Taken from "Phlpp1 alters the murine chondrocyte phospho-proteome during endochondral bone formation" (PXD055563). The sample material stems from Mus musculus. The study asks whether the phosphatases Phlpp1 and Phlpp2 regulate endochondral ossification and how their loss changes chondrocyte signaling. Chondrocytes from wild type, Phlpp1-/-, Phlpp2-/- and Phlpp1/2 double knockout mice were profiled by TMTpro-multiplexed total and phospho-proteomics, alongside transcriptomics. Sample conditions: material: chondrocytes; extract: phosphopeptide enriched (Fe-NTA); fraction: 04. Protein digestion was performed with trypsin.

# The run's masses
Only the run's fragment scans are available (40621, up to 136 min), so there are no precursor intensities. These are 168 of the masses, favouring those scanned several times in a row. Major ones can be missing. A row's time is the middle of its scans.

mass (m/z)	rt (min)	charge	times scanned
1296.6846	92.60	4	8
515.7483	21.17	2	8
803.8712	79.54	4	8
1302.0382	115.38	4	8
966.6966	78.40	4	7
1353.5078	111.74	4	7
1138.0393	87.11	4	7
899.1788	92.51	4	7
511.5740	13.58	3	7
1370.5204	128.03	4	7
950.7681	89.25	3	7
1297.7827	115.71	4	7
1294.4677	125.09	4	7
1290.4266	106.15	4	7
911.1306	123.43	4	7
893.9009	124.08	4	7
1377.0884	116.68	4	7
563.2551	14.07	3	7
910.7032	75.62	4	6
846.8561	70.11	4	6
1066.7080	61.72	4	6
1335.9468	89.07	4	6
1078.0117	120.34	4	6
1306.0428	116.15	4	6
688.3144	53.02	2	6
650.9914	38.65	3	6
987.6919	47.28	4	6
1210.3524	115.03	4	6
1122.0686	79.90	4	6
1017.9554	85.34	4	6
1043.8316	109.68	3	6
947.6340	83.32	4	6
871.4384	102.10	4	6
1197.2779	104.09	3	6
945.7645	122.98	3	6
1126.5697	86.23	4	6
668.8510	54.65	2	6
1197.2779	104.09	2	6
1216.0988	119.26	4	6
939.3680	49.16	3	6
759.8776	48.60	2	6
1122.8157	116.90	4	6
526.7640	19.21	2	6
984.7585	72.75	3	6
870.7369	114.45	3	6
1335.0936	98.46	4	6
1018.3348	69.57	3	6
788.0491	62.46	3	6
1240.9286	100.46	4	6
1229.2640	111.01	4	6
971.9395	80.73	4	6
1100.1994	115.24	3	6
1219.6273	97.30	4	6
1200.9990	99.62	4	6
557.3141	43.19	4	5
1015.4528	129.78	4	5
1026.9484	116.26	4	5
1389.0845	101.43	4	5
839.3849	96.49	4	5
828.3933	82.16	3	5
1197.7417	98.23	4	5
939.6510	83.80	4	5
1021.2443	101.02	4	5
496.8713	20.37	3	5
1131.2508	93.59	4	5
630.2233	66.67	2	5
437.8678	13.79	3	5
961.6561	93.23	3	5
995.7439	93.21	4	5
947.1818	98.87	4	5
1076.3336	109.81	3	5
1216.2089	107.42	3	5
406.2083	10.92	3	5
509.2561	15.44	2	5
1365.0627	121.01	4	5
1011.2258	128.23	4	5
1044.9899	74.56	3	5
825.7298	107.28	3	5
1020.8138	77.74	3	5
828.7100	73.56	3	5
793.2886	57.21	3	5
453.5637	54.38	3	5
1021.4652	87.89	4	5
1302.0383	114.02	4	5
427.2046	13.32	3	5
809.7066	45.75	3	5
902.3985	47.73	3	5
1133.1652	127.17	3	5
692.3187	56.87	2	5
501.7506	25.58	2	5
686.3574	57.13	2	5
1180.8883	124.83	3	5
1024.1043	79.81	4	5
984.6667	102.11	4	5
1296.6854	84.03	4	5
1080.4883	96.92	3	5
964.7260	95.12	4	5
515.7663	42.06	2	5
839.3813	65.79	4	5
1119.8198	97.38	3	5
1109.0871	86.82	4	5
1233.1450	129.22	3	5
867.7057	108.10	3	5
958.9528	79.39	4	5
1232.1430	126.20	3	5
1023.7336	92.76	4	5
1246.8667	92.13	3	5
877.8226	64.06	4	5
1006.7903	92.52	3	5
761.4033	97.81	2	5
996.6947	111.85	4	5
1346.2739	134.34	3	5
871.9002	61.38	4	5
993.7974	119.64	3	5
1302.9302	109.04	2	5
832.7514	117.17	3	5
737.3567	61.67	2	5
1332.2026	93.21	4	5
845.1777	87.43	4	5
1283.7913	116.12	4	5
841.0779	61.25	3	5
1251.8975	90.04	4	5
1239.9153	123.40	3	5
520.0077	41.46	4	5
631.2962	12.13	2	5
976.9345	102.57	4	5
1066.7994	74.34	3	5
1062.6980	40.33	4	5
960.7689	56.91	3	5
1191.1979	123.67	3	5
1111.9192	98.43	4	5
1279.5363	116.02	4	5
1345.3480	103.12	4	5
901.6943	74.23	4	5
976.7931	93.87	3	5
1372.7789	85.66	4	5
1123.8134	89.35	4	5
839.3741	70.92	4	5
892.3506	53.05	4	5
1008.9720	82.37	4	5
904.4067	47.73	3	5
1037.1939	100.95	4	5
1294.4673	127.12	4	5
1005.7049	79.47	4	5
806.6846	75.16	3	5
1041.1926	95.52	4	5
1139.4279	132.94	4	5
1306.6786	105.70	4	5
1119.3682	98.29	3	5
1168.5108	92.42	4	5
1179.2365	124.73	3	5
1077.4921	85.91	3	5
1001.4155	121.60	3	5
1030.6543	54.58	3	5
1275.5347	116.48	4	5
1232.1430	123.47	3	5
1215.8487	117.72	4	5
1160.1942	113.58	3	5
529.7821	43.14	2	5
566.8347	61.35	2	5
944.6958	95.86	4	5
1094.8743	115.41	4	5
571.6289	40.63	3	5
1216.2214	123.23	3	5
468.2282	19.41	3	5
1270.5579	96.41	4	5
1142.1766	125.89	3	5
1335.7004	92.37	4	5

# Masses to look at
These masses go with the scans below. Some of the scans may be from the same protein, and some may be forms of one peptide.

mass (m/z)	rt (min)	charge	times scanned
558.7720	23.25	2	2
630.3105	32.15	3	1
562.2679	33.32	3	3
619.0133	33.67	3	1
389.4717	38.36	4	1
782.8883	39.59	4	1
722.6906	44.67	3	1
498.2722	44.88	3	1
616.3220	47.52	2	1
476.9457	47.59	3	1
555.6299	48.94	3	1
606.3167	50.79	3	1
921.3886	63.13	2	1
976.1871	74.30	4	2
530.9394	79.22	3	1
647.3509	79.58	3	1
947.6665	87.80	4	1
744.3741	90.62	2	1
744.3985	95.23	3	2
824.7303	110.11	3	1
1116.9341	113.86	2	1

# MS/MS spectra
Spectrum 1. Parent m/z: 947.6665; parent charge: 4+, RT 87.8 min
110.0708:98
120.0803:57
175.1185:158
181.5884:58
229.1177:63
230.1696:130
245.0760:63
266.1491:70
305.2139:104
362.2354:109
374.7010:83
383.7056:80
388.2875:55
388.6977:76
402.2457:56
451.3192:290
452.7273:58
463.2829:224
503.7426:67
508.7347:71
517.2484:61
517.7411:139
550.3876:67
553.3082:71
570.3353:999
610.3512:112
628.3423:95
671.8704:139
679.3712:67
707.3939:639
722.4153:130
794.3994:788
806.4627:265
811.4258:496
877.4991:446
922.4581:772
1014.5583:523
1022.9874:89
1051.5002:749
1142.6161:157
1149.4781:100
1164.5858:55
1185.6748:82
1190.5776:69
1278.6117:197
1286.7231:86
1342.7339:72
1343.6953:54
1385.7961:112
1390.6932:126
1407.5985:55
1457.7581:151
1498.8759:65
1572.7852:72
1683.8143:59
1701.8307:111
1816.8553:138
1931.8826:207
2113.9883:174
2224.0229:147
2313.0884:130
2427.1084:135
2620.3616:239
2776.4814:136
ID: [+304.2071]-GTFS[+79.9663]DQELDAQS[+79.9663]LDDEDDSLQHAVHPALNR, confident
Source protein: Isoform 2 of SLAIN motif-containing protein 2 (Slain2, Q8CI08-2) (or a close relative)
Ion assignments: y5 = 570.34, b5-H3PO4 = 794.40, b6-H3PO4 = 922.46, b7-H3PO4 = 1051.50, y6 = 707.39, y9 = 1014.56, y8 = 877.50, y7 = 806.46, b2 = 463.28, y17 = 1931.88, y19-H3PO4 = 2113.99, y1 = 175.12, y10 = 1142.62, y13 = 1457.76, y12^2+ = 671.87, y16 = 1816.86, y21-H3PO4 = 2313.09, b3 = 610.35, y15 = 1701.83, b1 = 362.24, whole tag = 305.21, b7 = 1149.48, immonium H = 110.07, y18^2+ = 1022.99, y14 = 1572.79, y12 = 1342.73, y5-NH3 = 553.31, b4-H3PO4 = 679.37, internal-DE = 245.08, internal-LD = 229.12, y15-H2O = 1683.81, immonium F = 120.08, y3 = 402.25, b8-H3PO4 = 1164.59

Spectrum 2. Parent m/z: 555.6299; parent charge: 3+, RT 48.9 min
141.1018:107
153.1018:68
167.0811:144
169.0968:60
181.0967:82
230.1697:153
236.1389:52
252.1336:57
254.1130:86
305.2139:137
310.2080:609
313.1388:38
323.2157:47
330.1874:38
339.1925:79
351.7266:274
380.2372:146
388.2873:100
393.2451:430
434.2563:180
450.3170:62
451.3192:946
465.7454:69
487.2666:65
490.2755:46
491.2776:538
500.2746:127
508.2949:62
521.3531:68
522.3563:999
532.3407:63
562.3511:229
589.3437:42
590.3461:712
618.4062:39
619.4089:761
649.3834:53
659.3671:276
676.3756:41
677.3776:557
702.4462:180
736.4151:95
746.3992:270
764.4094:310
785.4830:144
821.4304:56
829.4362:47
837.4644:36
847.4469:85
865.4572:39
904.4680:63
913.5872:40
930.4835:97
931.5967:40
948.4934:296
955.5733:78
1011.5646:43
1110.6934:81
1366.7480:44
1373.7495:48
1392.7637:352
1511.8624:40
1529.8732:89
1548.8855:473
ID: [+304.2071]-EGVSSTT[+79.9663]PAK[+304.2071], confident
Source protein: Splicing factor, arginine/serine-rich 19 (Scaf1, Q5U4C3)
Ion assignments: y2 = 522.36, y1 = 451.32, y3 = 619.41, b3 = 590.35, y3^2+ = 310.21, b4 = 677.38, b2 = 491.28, b5 = 764.41, b7-H3PO4 = 948.49, b4-H2O = 659.37, y4-H3PO4^2+ = 351.73, b5-H2O = 746.40, a3 = 562.35, b1 = 434.26, y4-H3PO4 = 702.45, whole tag = 305.21, internal-PA-CO = 141.10, a5 = 736.42, b6-H2O = 847.45, internal-PA = 169.10, a4 = 649.38, b6 = 865.46, a6 = 837.46

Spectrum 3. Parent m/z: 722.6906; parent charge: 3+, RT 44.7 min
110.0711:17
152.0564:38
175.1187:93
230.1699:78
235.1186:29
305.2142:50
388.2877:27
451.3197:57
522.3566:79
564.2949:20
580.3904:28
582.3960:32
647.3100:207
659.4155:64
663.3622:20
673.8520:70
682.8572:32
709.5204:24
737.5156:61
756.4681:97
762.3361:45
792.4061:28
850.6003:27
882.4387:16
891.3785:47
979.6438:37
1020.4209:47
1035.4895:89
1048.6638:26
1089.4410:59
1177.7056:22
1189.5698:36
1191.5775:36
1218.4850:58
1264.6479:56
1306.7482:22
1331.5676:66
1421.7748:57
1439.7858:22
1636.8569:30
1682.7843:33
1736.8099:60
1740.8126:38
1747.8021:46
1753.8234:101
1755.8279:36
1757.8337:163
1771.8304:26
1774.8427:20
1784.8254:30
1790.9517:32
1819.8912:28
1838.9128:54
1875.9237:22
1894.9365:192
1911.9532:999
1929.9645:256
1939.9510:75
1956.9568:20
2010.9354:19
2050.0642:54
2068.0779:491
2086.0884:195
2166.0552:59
ID: [+304.2071]-K[+304.2071]IES[+79.9663]EEDTNQER, confident
Source protein: Golgi phosphoprotein 3-like (Golph3l, Q8R088)
Ion assignments: y5 = 647.31, y1 = 175.12, y11-H3PO4 = 1331.57, b1 = 737.52, parent = 2166.06, y9-H3PO4 = 1089.44, y10-H3PO4 = 1218.49, b7-H3PO4 = 1421.77, whole tag = 305.21, y7 = 891.38, y8 = 1020.42, y6 = 762.34, b3 = 979.64, b9-H3PO4 = 1636.86, b2 = 850.60, b4-H3PO4 = 1048.66, a1 = 709.52, b5-H3PO4 = 1177.71, b6-H3PO4 = 1306.75

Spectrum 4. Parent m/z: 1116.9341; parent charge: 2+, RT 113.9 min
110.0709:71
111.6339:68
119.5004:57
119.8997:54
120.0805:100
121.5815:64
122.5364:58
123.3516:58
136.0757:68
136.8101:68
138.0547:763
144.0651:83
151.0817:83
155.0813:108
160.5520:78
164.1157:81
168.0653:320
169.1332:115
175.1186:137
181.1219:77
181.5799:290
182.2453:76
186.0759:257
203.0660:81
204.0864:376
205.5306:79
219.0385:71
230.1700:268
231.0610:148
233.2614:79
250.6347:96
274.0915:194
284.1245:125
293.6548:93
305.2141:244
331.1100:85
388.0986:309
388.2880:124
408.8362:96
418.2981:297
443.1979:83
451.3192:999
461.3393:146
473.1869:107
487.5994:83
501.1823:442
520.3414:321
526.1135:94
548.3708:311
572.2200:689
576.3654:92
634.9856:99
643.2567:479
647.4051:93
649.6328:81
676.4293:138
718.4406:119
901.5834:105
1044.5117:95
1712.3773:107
ID: [+42.0106]-EEAEGS[+79.9663]PEET[+79.9663]QDFMK[+304.2071], doubtful
Source protein: TGFB-induced factor homeobox 2-like, X-linked 1 (Tgif2lx2, Q8K5B9), if the peptide is right
Ion assignments: y1 = 451.32, b4 = 501.18, whole tag = 305.21, a4 = 473.19, immonium F = 120.08, a1 = 144.07

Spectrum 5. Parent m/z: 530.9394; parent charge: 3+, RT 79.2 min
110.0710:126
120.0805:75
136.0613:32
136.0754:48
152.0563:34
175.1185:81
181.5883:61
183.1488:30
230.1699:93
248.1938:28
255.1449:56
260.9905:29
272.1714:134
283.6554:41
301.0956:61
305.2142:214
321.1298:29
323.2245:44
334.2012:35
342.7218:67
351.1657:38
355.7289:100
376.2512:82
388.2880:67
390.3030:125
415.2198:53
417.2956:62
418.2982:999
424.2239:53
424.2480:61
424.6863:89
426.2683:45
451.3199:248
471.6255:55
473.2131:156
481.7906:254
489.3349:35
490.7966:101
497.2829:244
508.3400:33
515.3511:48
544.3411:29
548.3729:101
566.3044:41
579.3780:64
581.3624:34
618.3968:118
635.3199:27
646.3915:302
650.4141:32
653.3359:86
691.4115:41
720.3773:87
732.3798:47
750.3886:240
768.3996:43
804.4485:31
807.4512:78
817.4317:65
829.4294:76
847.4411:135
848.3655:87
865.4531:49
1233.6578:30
ID: [+304.2071]-IPMPPSS[+79.9663]PQPR, confident
Source protein: RelA-associated inhibitor (Ppp1r13l, Q5I1X5)
Ion assignments: b1 = 418.30, b3 = 646.39, y4 = 497.28, y7-H3PO4 = 750.39, whole tag = 305.21, y8^2+ = 473.21, y8-H3PO4 = 847.44, y2 = 272.17, a1 = 390.30, a3 = 618.40, y7^2+ = 424.69, y7 = 848.37, y6-H3PO4 = 653.34, y1 = 175.12, y2-NH3 = 255.14, y8-H3PO4^2+ = 424.22, b2 = 515.35, y5-H3PO4^2+ = 283.66, y5-H3PO4 = 566.30

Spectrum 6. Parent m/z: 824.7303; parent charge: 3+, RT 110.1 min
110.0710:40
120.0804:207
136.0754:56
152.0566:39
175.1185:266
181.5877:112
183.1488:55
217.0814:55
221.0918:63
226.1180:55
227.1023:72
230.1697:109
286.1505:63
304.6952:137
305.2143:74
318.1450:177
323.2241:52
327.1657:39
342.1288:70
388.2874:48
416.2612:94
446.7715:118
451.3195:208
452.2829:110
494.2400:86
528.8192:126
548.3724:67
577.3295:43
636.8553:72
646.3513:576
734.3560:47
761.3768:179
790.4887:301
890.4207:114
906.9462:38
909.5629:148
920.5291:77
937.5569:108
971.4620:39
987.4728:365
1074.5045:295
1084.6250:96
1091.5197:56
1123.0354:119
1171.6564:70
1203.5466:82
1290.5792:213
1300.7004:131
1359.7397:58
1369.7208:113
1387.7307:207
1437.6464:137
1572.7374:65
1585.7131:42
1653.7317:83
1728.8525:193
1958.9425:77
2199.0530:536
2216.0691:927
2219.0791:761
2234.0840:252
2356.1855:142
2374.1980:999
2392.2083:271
ID: [+304.2071]-FRLS[+79.9663]FFSESPEDTELQR, confident
Source protein: Rhotekin (Rtkn, Q8C6B2)
Ion assignments: y5 = 646.35, y8 = 987.47, b4-H3PO4 = 790.49, y9 = 1074.50, y1 = 175.12, y11 = 1290.58, immonium F = 120.08, b9-H3PO4 = 1387.73, b12-H3PO4 = 1728.85, y6 = 761.38, y12 = 1437.65, b2^2+ = 304.70, b8-H3PO4 = 1300.70, y7 = 890.42, b1 = 452.28, b5-H3PO4 = 937.56, b6-H3PO4 = 1084.63, y3 = 416.26, y8^2+ = 494.24, y14-H3PO4 = 1653.73, y10 = 1203.55, b14-H3PO4 = 1958.94, whole tag = 305.21, internal-PED = 342.13, b7-H3PO4 = 1171.66, y2-NH3 = 286.15, b9-H2O^2+ = 734.36

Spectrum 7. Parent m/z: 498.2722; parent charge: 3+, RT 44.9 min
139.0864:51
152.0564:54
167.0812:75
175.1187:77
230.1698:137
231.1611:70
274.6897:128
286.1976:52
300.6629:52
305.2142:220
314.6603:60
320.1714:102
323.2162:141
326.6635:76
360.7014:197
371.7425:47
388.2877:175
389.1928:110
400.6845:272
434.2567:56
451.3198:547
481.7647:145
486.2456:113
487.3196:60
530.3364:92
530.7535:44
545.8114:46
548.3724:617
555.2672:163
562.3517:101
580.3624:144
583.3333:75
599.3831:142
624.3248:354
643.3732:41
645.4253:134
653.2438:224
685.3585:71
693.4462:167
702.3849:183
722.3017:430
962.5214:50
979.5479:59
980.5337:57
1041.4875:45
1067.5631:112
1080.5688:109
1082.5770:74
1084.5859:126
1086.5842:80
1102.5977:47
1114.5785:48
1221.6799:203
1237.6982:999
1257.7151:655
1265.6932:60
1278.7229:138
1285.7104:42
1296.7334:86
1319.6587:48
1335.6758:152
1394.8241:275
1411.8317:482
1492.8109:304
ID: [+304.2071]-RS[+79.9663]GDLEK[+304.2071], confident
Source protein: Splicing factor, arginine/serine-rich 19 (Scaf1, Q5U4C3)
Ion assignments: y1 = 451.32, b4^2+ = 400.68, whole tag = 305.21, b4-H3PO4 = 702.38, y3 = 693.45, y2 = 580.36, y2-H2O = 562.35, b2-H3PO4 = 530.34, b1^2+ = 231.16, b2^2+ = 314.66

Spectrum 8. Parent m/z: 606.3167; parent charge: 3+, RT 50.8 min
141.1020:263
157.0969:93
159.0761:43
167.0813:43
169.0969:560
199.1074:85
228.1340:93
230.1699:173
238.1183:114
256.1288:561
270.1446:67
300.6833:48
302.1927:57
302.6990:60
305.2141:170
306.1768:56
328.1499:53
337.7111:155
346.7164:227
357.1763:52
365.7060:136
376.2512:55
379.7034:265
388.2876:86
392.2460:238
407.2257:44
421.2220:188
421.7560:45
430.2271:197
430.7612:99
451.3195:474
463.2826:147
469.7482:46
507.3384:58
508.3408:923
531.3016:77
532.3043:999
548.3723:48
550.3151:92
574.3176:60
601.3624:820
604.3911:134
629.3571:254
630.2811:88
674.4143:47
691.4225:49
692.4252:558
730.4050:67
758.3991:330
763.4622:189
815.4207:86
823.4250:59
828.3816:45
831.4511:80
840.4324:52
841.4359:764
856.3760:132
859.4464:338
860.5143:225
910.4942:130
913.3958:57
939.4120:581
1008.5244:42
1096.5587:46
ID: [+304.2071]-SAS[+79.9663]PETPASPGK[+304.2071], confident
Source protein: Pro-interleukin-16 (Il16, O54824)
Ion assignments: b3-H3PO4 = 532.30, y2 = 508.34, b6-H2O = 939.41, internal-PAS = 256.13, internal-PA = 169.10, y4 = 692.43, y1 = 451.32, b6-H3PO4 = 859.45, b5-H3PO4 = 758.40, internal-PA-CO = 141.10, b4-H3PO4 = 629.36, b1 = 392.25, y4^2+ = 346.72, y6 = 860.51, y5 = 763.46, whole tag = 305.21, y4-H2O^2+ = 337.71, b2 = 463.28, b5 = 856.38, internal-PAS-H2O = 238.12, y6^2+ = 430.76, b3 = 630.28, internal-TP = 199.11, internal-TPA = 270.14, internal-PET = 328.15, internal-TPAS = 357.18, y4-H2O = 674.41, y6-H2O^2+ = 421.76, a5 = 828.38, internal-AS = 159.08

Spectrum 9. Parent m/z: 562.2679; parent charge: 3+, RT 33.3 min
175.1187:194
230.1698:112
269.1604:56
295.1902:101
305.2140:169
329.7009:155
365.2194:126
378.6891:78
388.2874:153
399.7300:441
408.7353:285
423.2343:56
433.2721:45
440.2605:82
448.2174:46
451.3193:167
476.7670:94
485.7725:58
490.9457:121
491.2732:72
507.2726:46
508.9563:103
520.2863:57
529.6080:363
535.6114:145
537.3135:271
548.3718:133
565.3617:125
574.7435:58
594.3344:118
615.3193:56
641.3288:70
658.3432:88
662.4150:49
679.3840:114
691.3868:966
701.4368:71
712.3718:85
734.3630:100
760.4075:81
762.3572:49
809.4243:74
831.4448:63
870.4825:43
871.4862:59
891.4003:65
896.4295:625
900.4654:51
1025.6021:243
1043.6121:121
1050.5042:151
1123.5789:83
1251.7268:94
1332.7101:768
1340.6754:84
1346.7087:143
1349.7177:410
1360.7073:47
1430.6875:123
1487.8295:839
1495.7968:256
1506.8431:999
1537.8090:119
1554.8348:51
ID: [+304.2071]-QRS[+79.9663]AS[+79.9663]PGPPPAR, confident
Source protein: Splicing factor, arginine/serine-rich 19 (Scaf1, Q5U4C3)
Ion assignments: y7 = 691.39, b5-H3PO4 = 896.43, parent-H3PO4^3+ = 529.61, y5 = 537.31, y1 = 175.12, whole tag = 305.21, b3-H3PO4^2+ = 329.70, b7-H3PO4 = 1050.50, b4-H3PO4^2+ = 365.22, y6 = 594.33, b2^2+ = 295.19, y4 = 440.26, y8-H3PO4 = 760.41, b3^2+ = 378.69, y9-H3PO4 = 831.44, b7^2+ = 574.74, y5-NH3 = 520.29, y5^2+ = 269.16, y4-NH3 = 423.23, b1 = 433.27

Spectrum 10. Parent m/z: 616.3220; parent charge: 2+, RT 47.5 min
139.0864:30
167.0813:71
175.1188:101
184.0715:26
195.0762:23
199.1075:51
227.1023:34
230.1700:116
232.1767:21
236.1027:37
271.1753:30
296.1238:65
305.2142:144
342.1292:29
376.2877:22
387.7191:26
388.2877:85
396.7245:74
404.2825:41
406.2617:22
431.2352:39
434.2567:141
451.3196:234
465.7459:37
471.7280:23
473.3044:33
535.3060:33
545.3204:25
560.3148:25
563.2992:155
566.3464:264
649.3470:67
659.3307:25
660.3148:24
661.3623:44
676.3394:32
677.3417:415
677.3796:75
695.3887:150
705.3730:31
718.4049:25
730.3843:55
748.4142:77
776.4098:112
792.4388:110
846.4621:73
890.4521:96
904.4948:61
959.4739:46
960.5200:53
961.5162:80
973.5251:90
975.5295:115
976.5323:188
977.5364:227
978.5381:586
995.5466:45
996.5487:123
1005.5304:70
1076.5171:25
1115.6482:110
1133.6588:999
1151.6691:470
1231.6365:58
ID: [+304.2071]-VS[+79.9663]TSGQIR, fairly confident
Source protein: Diacylglycerol kinase delta (Dgkd, E9PUQ8)
Ion assignments: whole tag = 305.21, y1 = 175.12, b6-H3PO4 = 846.46, parent = 1231.64, y7-H3PO4 = 730.38, y6 = 661.36, b1 = 404.28, b2-H3PO4 = 473.30, y2-NH3 = 271.18, y5 = 560.31, b5-H3PO4 = 718.40, a1 = 376.29

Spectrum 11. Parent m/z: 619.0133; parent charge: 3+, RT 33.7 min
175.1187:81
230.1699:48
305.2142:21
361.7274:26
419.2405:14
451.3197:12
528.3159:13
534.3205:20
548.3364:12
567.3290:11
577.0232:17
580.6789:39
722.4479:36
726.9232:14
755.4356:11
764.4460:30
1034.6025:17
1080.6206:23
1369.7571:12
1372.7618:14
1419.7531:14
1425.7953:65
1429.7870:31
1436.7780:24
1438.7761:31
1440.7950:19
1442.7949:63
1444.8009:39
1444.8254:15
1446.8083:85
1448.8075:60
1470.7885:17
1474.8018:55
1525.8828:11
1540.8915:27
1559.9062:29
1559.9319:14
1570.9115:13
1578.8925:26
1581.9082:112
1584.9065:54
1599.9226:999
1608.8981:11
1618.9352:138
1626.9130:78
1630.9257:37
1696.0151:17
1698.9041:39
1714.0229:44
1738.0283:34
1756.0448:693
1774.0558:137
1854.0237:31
ID: [+304.2071]-GGK[+304.2071]S[+79.9663]DK[+304.2071]DR, fairly confident
Source protein: Splicing factor, arginine/serine-rich 19 (Scaf1, Q5U4C3)
Ion assignments: y1 = 175.12, y3 = 722.45, y3^2+ = 361.73, y6 = 1436.78, whole tag = 305.21, y4^2+ = 419.24, y6-NH3 = 1419.75

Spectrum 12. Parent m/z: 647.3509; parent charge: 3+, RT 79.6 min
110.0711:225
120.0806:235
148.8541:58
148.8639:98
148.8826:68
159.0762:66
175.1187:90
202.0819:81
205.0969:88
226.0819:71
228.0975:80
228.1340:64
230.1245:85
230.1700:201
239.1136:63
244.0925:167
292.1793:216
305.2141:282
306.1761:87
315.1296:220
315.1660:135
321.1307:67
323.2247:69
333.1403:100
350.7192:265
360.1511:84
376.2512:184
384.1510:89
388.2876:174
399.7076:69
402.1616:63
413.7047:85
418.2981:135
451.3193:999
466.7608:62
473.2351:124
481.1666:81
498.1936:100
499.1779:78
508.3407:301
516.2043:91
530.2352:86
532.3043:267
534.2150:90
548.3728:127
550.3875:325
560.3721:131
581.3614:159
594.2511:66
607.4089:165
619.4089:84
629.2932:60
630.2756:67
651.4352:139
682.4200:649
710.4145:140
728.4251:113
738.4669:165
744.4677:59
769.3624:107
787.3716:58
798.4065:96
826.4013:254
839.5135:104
ID: [+304.2071]-ASS[+79.9663]PVFGATSTVK[+304.2071], fairly confident; [+304.2071]-AS[+79.9663]SPVFGATSTVK[+304.2071], doubtful
Source protein: DNA endonuclease RBBP8 (Rbbp8, Q80YR6)
Ion assignments for the leading candidate: y1 = 451.32, y2 = 550.39, whole tag = 305.21, b3-H3PO4 = 532.30, b5 = 826.40, immonium F = 120.08, b1 = 376.25, y4 = 738.47, y3 = 651.44, b5-H3PO4 = 728.43, y5 = 839.51, a5 = 798.41, b3 = 630.28

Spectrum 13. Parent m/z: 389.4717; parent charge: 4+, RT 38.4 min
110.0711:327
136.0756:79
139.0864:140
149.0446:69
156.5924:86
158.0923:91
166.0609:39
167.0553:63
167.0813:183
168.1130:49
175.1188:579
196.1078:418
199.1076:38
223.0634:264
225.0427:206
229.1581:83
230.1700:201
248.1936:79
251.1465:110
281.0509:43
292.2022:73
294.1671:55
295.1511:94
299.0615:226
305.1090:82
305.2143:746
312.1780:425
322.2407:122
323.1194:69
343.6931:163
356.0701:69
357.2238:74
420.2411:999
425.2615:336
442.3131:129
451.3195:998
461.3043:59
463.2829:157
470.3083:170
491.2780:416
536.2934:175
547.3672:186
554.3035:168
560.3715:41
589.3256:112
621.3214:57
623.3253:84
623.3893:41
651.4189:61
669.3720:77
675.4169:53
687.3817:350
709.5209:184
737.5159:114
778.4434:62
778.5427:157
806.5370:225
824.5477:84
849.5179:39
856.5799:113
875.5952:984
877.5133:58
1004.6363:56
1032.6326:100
ID: [+304.2071]-K[+304.2071]S[+79.9663]PEIHR, confident
Source protein: Thyroid hormone receptor-associated protein 3 (Thrap3, Q569Z6) (or a close relative)
Ion assignments: whole tag = 305.21, y1 = 175.12, y2 = 312.18, y3 = 425.26, immonium H = 110.07, b2-H3PO4 = 806.54, a1 = 709.52, y4-H2O = 536.29, y4 = 554.30, b1 = 737.52, b4-H3PO4 = 1032.63, y2-NH3 = 295.15, y1-NH3 = 158.09, y2^2+ = 156.59, y2-H2O = 294.17

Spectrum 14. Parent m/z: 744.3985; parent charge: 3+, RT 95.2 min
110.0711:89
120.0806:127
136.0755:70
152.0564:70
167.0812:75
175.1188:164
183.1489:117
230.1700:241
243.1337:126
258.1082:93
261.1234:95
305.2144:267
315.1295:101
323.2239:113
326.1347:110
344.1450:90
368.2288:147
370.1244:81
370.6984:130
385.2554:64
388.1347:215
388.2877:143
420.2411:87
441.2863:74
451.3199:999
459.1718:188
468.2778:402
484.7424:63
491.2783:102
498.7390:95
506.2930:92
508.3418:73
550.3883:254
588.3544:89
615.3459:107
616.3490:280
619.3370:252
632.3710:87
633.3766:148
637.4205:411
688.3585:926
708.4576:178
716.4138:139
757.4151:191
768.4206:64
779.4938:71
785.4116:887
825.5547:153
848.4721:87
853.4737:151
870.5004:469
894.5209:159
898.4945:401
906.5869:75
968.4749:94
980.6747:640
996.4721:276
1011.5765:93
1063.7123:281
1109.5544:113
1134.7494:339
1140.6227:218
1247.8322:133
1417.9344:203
ID: [+304.2071]-DAQS[+79.9663]PLLEVDAASVK[+304.2071], confident
Source protein: Isoform 2 of Protein TASOR (Tasor, Q69ZR9-2) (or a close relative)
Ion assignments: y1 = 451.32, b4-H3PO4 = 688.36, b5-H3PO4 = 785.41, y3 = 637.42, b6-H3PO4 = 898.49, b6 = 996.47, whole tag = 305.21, y2 = 550.39, b3 = 619.34, b8-H3PO4 = 1140.62, y4 = 708.46, y6 = 894.52, internal-LE = 243.13, b7 = 1109.55, internal-EVD-H2O = 326.13, b2 = 491.28, a6 = 968.47, b7-H3PO4 = 1011.58, internal-DAA = 258.11, internal-EVD = 344.15, b1 = 420.24, y5 = 779.49

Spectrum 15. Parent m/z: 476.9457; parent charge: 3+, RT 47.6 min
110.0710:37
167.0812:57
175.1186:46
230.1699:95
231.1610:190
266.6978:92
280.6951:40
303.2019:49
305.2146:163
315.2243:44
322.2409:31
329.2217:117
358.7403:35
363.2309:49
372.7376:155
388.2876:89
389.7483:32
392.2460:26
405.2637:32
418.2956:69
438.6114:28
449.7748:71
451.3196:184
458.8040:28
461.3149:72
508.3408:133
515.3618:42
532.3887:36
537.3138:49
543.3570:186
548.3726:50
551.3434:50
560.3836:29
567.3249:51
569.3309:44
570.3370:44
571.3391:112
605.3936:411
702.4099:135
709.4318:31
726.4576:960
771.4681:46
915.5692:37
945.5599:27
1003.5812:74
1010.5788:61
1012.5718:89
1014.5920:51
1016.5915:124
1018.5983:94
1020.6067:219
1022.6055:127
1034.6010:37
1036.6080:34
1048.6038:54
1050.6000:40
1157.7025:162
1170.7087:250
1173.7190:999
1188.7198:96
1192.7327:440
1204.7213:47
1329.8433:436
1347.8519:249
ID: [+304.2071]-RVPS[+79.9663]PGK[+304.2071], confident
Source protein: Isoform 2 of SLAIN motif-containing protein 2 (Slain2, Q8CI08-2)
Ion assignments: b4-H3PO4 = 726.46, y3 = 605.39, b1^2+ = 231.16, b2-NH3 = 543.36, y1 = 451.32, whole tag = 305.21, y2 = 508.34, b3^2+ = 329.22, b1 = 461.31, y3^2+ = 303.20, y5-H3PO4 = 771.47, b2^2+ = 280.70, a2 = 532.39, b2 = 560.38

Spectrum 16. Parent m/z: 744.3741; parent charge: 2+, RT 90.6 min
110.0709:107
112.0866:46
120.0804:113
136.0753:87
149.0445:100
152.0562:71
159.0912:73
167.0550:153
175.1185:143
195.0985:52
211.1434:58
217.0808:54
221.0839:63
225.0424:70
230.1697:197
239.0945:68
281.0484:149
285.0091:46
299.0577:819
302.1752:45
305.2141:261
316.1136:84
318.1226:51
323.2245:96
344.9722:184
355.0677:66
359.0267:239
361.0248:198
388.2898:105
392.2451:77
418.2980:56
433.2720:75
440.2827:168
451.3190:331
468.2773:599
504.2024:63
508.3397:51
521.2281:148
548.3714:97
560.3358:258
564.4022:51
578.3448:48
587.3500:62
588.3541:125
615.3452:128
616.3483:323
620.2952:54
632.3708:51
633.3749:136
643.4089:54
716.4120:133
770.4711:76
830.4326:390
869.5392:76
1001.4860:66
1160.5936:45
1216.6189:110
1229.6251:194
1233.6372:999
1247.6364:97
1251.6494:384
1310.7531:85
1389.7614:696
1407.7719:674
ID: [+304.2071]-SVS[+79.9663]PLVWC[+57.0215]R, fairly confident
Source protein: Isoform 2 of SLAIN motif-containing protein 2 (Slain2, Q8CI08-2) (or a close relative)
Ion assignments: y6 = 830.43, whole tag = 305.21, b3-H3PO4 = 560.34, y3 = 521.23, y1 = 175.12, b1 = 392.25, b5-H3PO4 = 770.47, b6-H3PO4 = 869.54, immonium W = 159.09, y3-NH3 = 504.20, y4 = 620.30, y2-NH3 = 318.12, immonium R-NH3 = 112.09

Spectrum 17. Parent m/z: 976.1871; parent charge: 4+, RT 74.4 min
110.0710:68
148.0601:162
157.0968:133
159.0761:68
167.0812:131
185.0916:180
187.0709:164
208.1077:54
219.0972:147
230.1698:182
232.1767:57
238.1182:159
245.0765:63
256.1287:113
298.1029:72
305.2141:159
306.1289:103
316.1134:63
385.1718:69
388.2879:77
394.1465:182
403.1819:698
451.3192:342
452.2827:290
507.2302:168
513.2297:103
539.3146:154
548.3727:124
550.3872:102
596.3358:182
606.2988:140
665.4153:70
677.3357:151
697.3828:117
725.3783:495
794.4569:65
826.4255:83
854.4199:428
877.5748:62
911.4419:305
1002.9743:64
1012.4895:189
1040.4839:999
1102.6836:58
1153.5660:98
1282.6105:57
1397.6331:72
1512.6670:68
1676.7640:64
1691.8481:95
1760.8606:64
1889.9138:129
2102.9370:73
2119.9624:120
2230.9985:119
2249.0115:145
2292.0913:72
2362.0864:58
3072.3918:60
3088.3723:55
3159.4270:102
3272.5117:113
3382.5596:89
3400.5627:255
ID: [+304.2071]-FSGEEGEIEDDES[+79.9663]GTENREEK[+304.2071]DSLQPSAE, tentative; [+304.2071]-FSGEEGEIEDDESGTENREEK[+304.2071]DS[+79.9663]LQPSAE, doubtful; [+304.2071]-FSGEEGEIEDDESGT[+79.9663]ENREEK[+304.2071]DSLQPSAE, doubtful
Source protein: Thyroid hormone receptor-associated protein 3 (Thrap3, Q569Z6)
Ion assignments for the leading candidate: b7 = 1040.48, y4 = 403.18, b4 = 725.38, b5 = 854.42, b6 = 911.44, b1 = 452.28, a7 = 1012.49, b3 = 596.34, internal-PS = 185.09, internal-GE = 187.07, y1 = 148.06, internal-PSA-H2O = 238.12, whole tag = 305.21, b2 = 539.31, y2 = 219.10, internal-PS-CO = 157.10, internal-PS-H2O = 167.08, a4 = 697.38, internal-PSA = 256.13, y5-H2O = 513.23, y3 = 306.13, b8 = 1153.57, a5 = 826.43, internal-GEE-H2O = 298.10, b10 = 1397.63, y18-H3PO4 = 2292.09, y4-H2O = 385.17, b11 = 1512.67, internal-GT = 159.08, internal-GEE = 316.11, internal-ED = 245.08, b9 = 1282.61

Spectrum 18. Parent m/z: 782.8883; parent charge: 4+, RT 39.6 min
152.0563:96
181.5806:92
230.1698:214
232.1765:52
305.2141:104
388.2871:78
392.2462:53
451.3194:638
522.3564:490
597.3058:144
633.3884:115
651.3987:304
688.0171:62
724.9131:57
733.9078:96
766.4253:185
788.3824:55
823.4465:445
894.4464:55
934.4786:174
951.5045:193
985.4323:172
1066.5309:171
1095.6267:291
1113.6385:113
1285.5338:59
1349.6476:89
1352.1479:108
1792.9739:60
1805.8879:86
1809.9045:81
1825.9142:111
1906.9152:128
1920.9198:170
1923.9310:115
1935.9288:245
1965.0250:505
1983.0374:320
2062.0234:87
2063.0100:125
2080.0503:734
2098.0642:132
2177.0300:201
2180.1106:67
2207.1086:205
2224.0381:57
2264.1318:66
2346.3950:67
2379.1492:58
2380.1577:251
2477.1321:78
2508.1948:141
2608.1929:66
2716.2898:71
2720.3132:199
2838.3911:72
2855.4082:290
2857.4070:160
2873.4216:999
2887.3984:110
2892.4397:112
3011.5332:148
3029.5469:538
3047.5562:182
ID: [+304.2071]-SSSK[+304.2071]DSRPS[+79.9663]QAAGDN[+0.9840]QGDEAK[+304.2071], fairly confident
Source protein: Thyroid hormone receptor-associated protein 3 (Thrap3, Q569Z6)
Ion assignments: b15-H3PO4 = 2080.05, y1 = 451.32, b14-H3PO4 = 1965.03, y2 = 522.36, y5 = 823.45, y3 = 651.40, b5-H2O = 1095.63, b18-H3PO4 = 2380.16, y6 = 951.50, y4 = 766.43, y6-NH3 = 934.48, y7 = 1066.53, b14 = 2063.01, y3-H2O = 633.39, b5 = 1113.64, whole tag = 305.21, b12-H3PO4 = 1792.97, b1 = 392.25

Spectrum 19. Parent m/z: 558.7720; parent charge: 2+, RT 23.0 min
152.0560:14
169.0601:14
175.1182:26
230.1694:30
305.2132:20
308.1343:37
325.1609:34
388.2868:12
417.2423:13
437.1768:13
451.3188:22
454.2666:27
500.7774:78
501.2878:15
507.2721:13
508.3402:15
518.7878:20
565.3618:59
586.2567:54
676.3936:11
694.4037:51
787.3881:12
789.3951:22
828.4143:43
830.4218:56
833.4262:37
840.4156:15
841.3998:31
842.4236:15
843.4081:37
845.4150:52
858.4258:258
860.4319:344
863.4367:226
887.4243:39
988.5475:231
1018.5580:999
ID: [+42.0106]-S[+79.9663]GREGGK[+304.2071], fairly confident
Source protein: Translation machinery-associated protein 7 (Tma7, Q8K003)
Ion assignments: y3 = 565.36, y4 = 694.40, b3-H3PO4 = 325.16, y6^2+ = 454.27, y1 = 451.32, whole tag = 305.21, y2 = 508.34, b2-H3PO4 = 169.06, y5-NH3^2+ = 417.24, y4-H2O = 676.39

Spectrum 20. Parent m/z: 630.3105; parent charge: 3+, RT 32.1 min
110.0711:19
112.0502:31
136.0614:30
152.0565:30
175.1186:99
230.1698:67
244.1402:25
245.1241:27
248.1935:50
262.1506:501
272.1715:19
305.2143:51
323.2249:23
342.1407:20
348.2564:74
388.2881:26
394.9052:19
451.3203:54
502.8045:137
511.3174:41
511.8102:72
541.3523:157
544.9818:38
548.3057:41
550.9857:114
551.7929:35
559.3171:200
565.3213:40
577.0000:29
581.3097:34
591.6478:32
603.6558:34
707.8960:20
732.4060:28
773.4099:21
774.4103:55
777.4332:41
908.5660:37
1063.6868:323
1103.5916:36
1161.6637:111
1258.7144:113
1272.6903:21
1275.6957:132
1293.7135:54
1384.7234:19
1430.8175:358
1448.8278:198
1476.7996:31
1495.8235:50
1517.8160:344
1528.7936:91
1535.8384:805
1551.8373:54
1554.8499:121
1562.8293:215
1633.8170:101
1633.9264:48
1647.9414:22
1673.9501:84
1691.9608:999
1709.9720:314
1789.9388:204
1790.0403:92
ID: [+304.2071]-GK[+304.2071]S[+79.9663]RES[+79.9663]VDSR, fairly confident
Source protein: Thyroid hormone receptor-associated protein 3 (Thrap3, Q569Z6)
Ion assignments: y2 = 262.15, b4^2+ = 559.32, y1 = 175.12, whole tag = 305.21, y2-NH3 = 245.12, y2-H2O = 244.14, b7-H3PO4^2+ = 707.90

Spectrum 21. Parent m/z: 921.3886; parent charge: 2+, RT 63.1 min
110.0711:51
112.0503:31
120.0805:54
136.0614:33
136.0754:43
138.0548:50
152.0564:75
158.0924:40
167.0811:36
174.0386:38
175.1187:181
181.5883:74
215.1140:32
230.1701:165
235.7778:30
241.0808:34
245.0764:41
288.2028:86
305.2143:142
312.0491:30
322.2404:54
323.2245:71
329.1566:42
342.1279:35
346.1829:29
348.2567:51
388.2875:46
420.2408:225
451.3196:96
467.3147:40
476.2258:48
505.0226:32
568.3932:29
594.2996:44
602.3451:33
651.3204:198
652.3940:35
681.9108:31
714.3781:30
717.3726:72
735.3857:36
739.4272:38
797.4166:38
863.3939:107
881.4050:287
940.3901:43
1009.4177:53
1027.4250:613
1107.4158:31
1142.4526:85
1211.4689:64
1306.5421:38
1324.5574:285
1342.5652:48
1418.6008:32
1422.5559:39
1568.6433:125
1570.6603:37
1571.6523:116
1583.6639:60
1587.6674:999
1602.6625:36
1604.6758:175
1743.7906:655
ID: [+304.2071]-DLS[+79.9663]DSC[+57.0215]EGTFGGGR, confident
Source protein: Serine/threonine-protein kinase WNK2 (Wnk2, Q3UH66)
Ion assignments: y10 = 1027.43, y13-H3PO4 = 1324.56, b1 = 420.24, y7 = 651.32, y1 = 175.12, whole tag = 305.21, y11 = 1142.45, b4-H3PO4 = 717.37, y12-H3PO4 = 1211.47, immonium F = 120.08, y10-H2O = 1009.42, y5-NH3 = 476.23, y6 = 594.30, y9 = 940.39, y4-NH3 = 329.16, y1-NH3 = 158.09, b3-H3PO4 = 602.35, y2-NH3 = 215.11, y4 = 346.18

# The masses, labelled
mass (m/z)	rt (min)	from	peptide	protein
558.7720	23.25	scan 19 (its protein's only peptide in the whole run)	[+42.0106]-S[+79.9663]GREGGK[+304.2071]	Tma7 (rests on one peptide)
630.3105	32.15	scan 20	[+304.2071]-GK[+304.2071]S[+79.9663]RES[+79.9663]VDSR	Thrap3
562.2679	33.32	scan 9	[+304.2071]-QRS[+79.9663]AS[+79.9663]PGPPPAR	Scaf1
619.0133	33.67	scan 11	[+304.2071]-GGK[+304.2071]S[+79.9663]DK[+304.2071]DR	Scaf1
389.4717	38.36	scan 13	[+304.2071]-K[+304.2071]S[+79.9663]PEIHR	Thrap3 (or a close relative)
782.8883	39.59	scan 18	[+304.2071]-SSSK[+304.2071]DSRPS[+79.9663]QAAGDN[+0.9840]QGDEAK[+304.2071]	Thrap3
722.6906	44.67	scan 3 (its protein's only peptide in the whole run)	[+304.2071]-K[+304.2071]IES[+79.9663]EEDTNQER	Golph3l (rests on one peptide)
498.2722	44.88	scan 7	[+304.2071]-RS[+79.9663]GDLEK[+304.2071]	Scaf1
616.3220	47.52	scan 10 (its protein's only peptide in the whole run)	[+304.2071]-VS[+79.9663]TSGQIR	Dgkd (rests on one peptide)
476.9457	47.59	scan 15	[+304.2071]-RVPS[+79.9663]PGK[+304.2071]	Slain2
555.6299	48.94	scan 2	[+304.2071]-EGVSSTT[+79.9663]PAK[+304.2071]	Scaf1
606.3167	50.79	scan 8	[+304.2071]-SAS[+79.9663]PETPASPGK[+304.2071]	Il16
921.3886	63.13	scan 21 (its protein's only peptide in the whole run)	[+304.2071]-DLS[+79.9663]DSC[+57.0215]EGTFGGGR	Wnk2 (rests on one peptide)
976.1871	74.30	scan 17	[+304.2071]-FSGEEGEIEDDES[+79.9663]GTENREEK[+304.2071]DSLQPSAE (site uncertain)	Thrap3
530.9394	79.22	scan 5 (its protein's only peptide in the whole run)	[+304.2071]-IPMPPSS[+79.9663]PQPR	Ppp1r13l (rests on one peptide)
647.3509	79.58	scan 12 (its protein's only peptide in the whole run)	[+304.2071]-ASS[+79.9663]PVFGATSTVK[+304.2071] (site uncertain)	Rbbp8 (rests on one peptide)
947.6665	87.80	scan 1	[+304.2071]-GTFS[+79.9663]DQELDAQS[+79.9663]LDDEDDSLQHAVHPALNR	Slain2 (or a close relative)
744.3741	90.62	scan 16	[+304.2071]-SVS[+79.9663]PLVWC[+57.0215]R	Slain2 (or a close relative)
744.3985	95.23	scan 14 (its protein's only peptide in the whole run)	[+304.2071]-DAQS[+79.9663]PLLEVDAASVK[+304.2071]	Tasor (or a close relative) (rests on one peptide)
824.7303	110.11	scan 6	[+304.2071]-FRLS[+79.9663]FFSESPEDTELQR	Rtkn
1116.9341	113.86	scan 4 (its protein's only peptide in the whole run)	[+42.0106]-EEAEGS[+79.9663]PEET[+79.9663]QDFMK[+304.2071] (only a guess)	Tgif2lx2, if the peptide is right (rests on one peptide)

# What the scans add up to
- Scans 1, 15 and 16: 3 peptides of Isoform 2 of SLAIN motif-containing protein 2 (Slain2, Q8CI08-2). These scans cover residues 145-153, 313-342 and 480-486 of its 607 residues. 2 of the peptides could also come from a close relative.
- Scans 2, 7, 9 and 11: 4 peptides of Splicing factor, arginine/serine-rich 19 (Scaf1, Q5U4C3). These scans cover residues 489-500, 617-623, 700-707 and 790-799 of its 1256 residues.
- Scans 13, 17, 18 and 20: 4 peptides of Thyroid hormone receptor-associated protein 3 (Thrap3, Q569Z6). These scans cover residues 182-202, 668-674, 732-741 and 923-951 of its 951 residues. 1 of the peptides could also come from a close relative.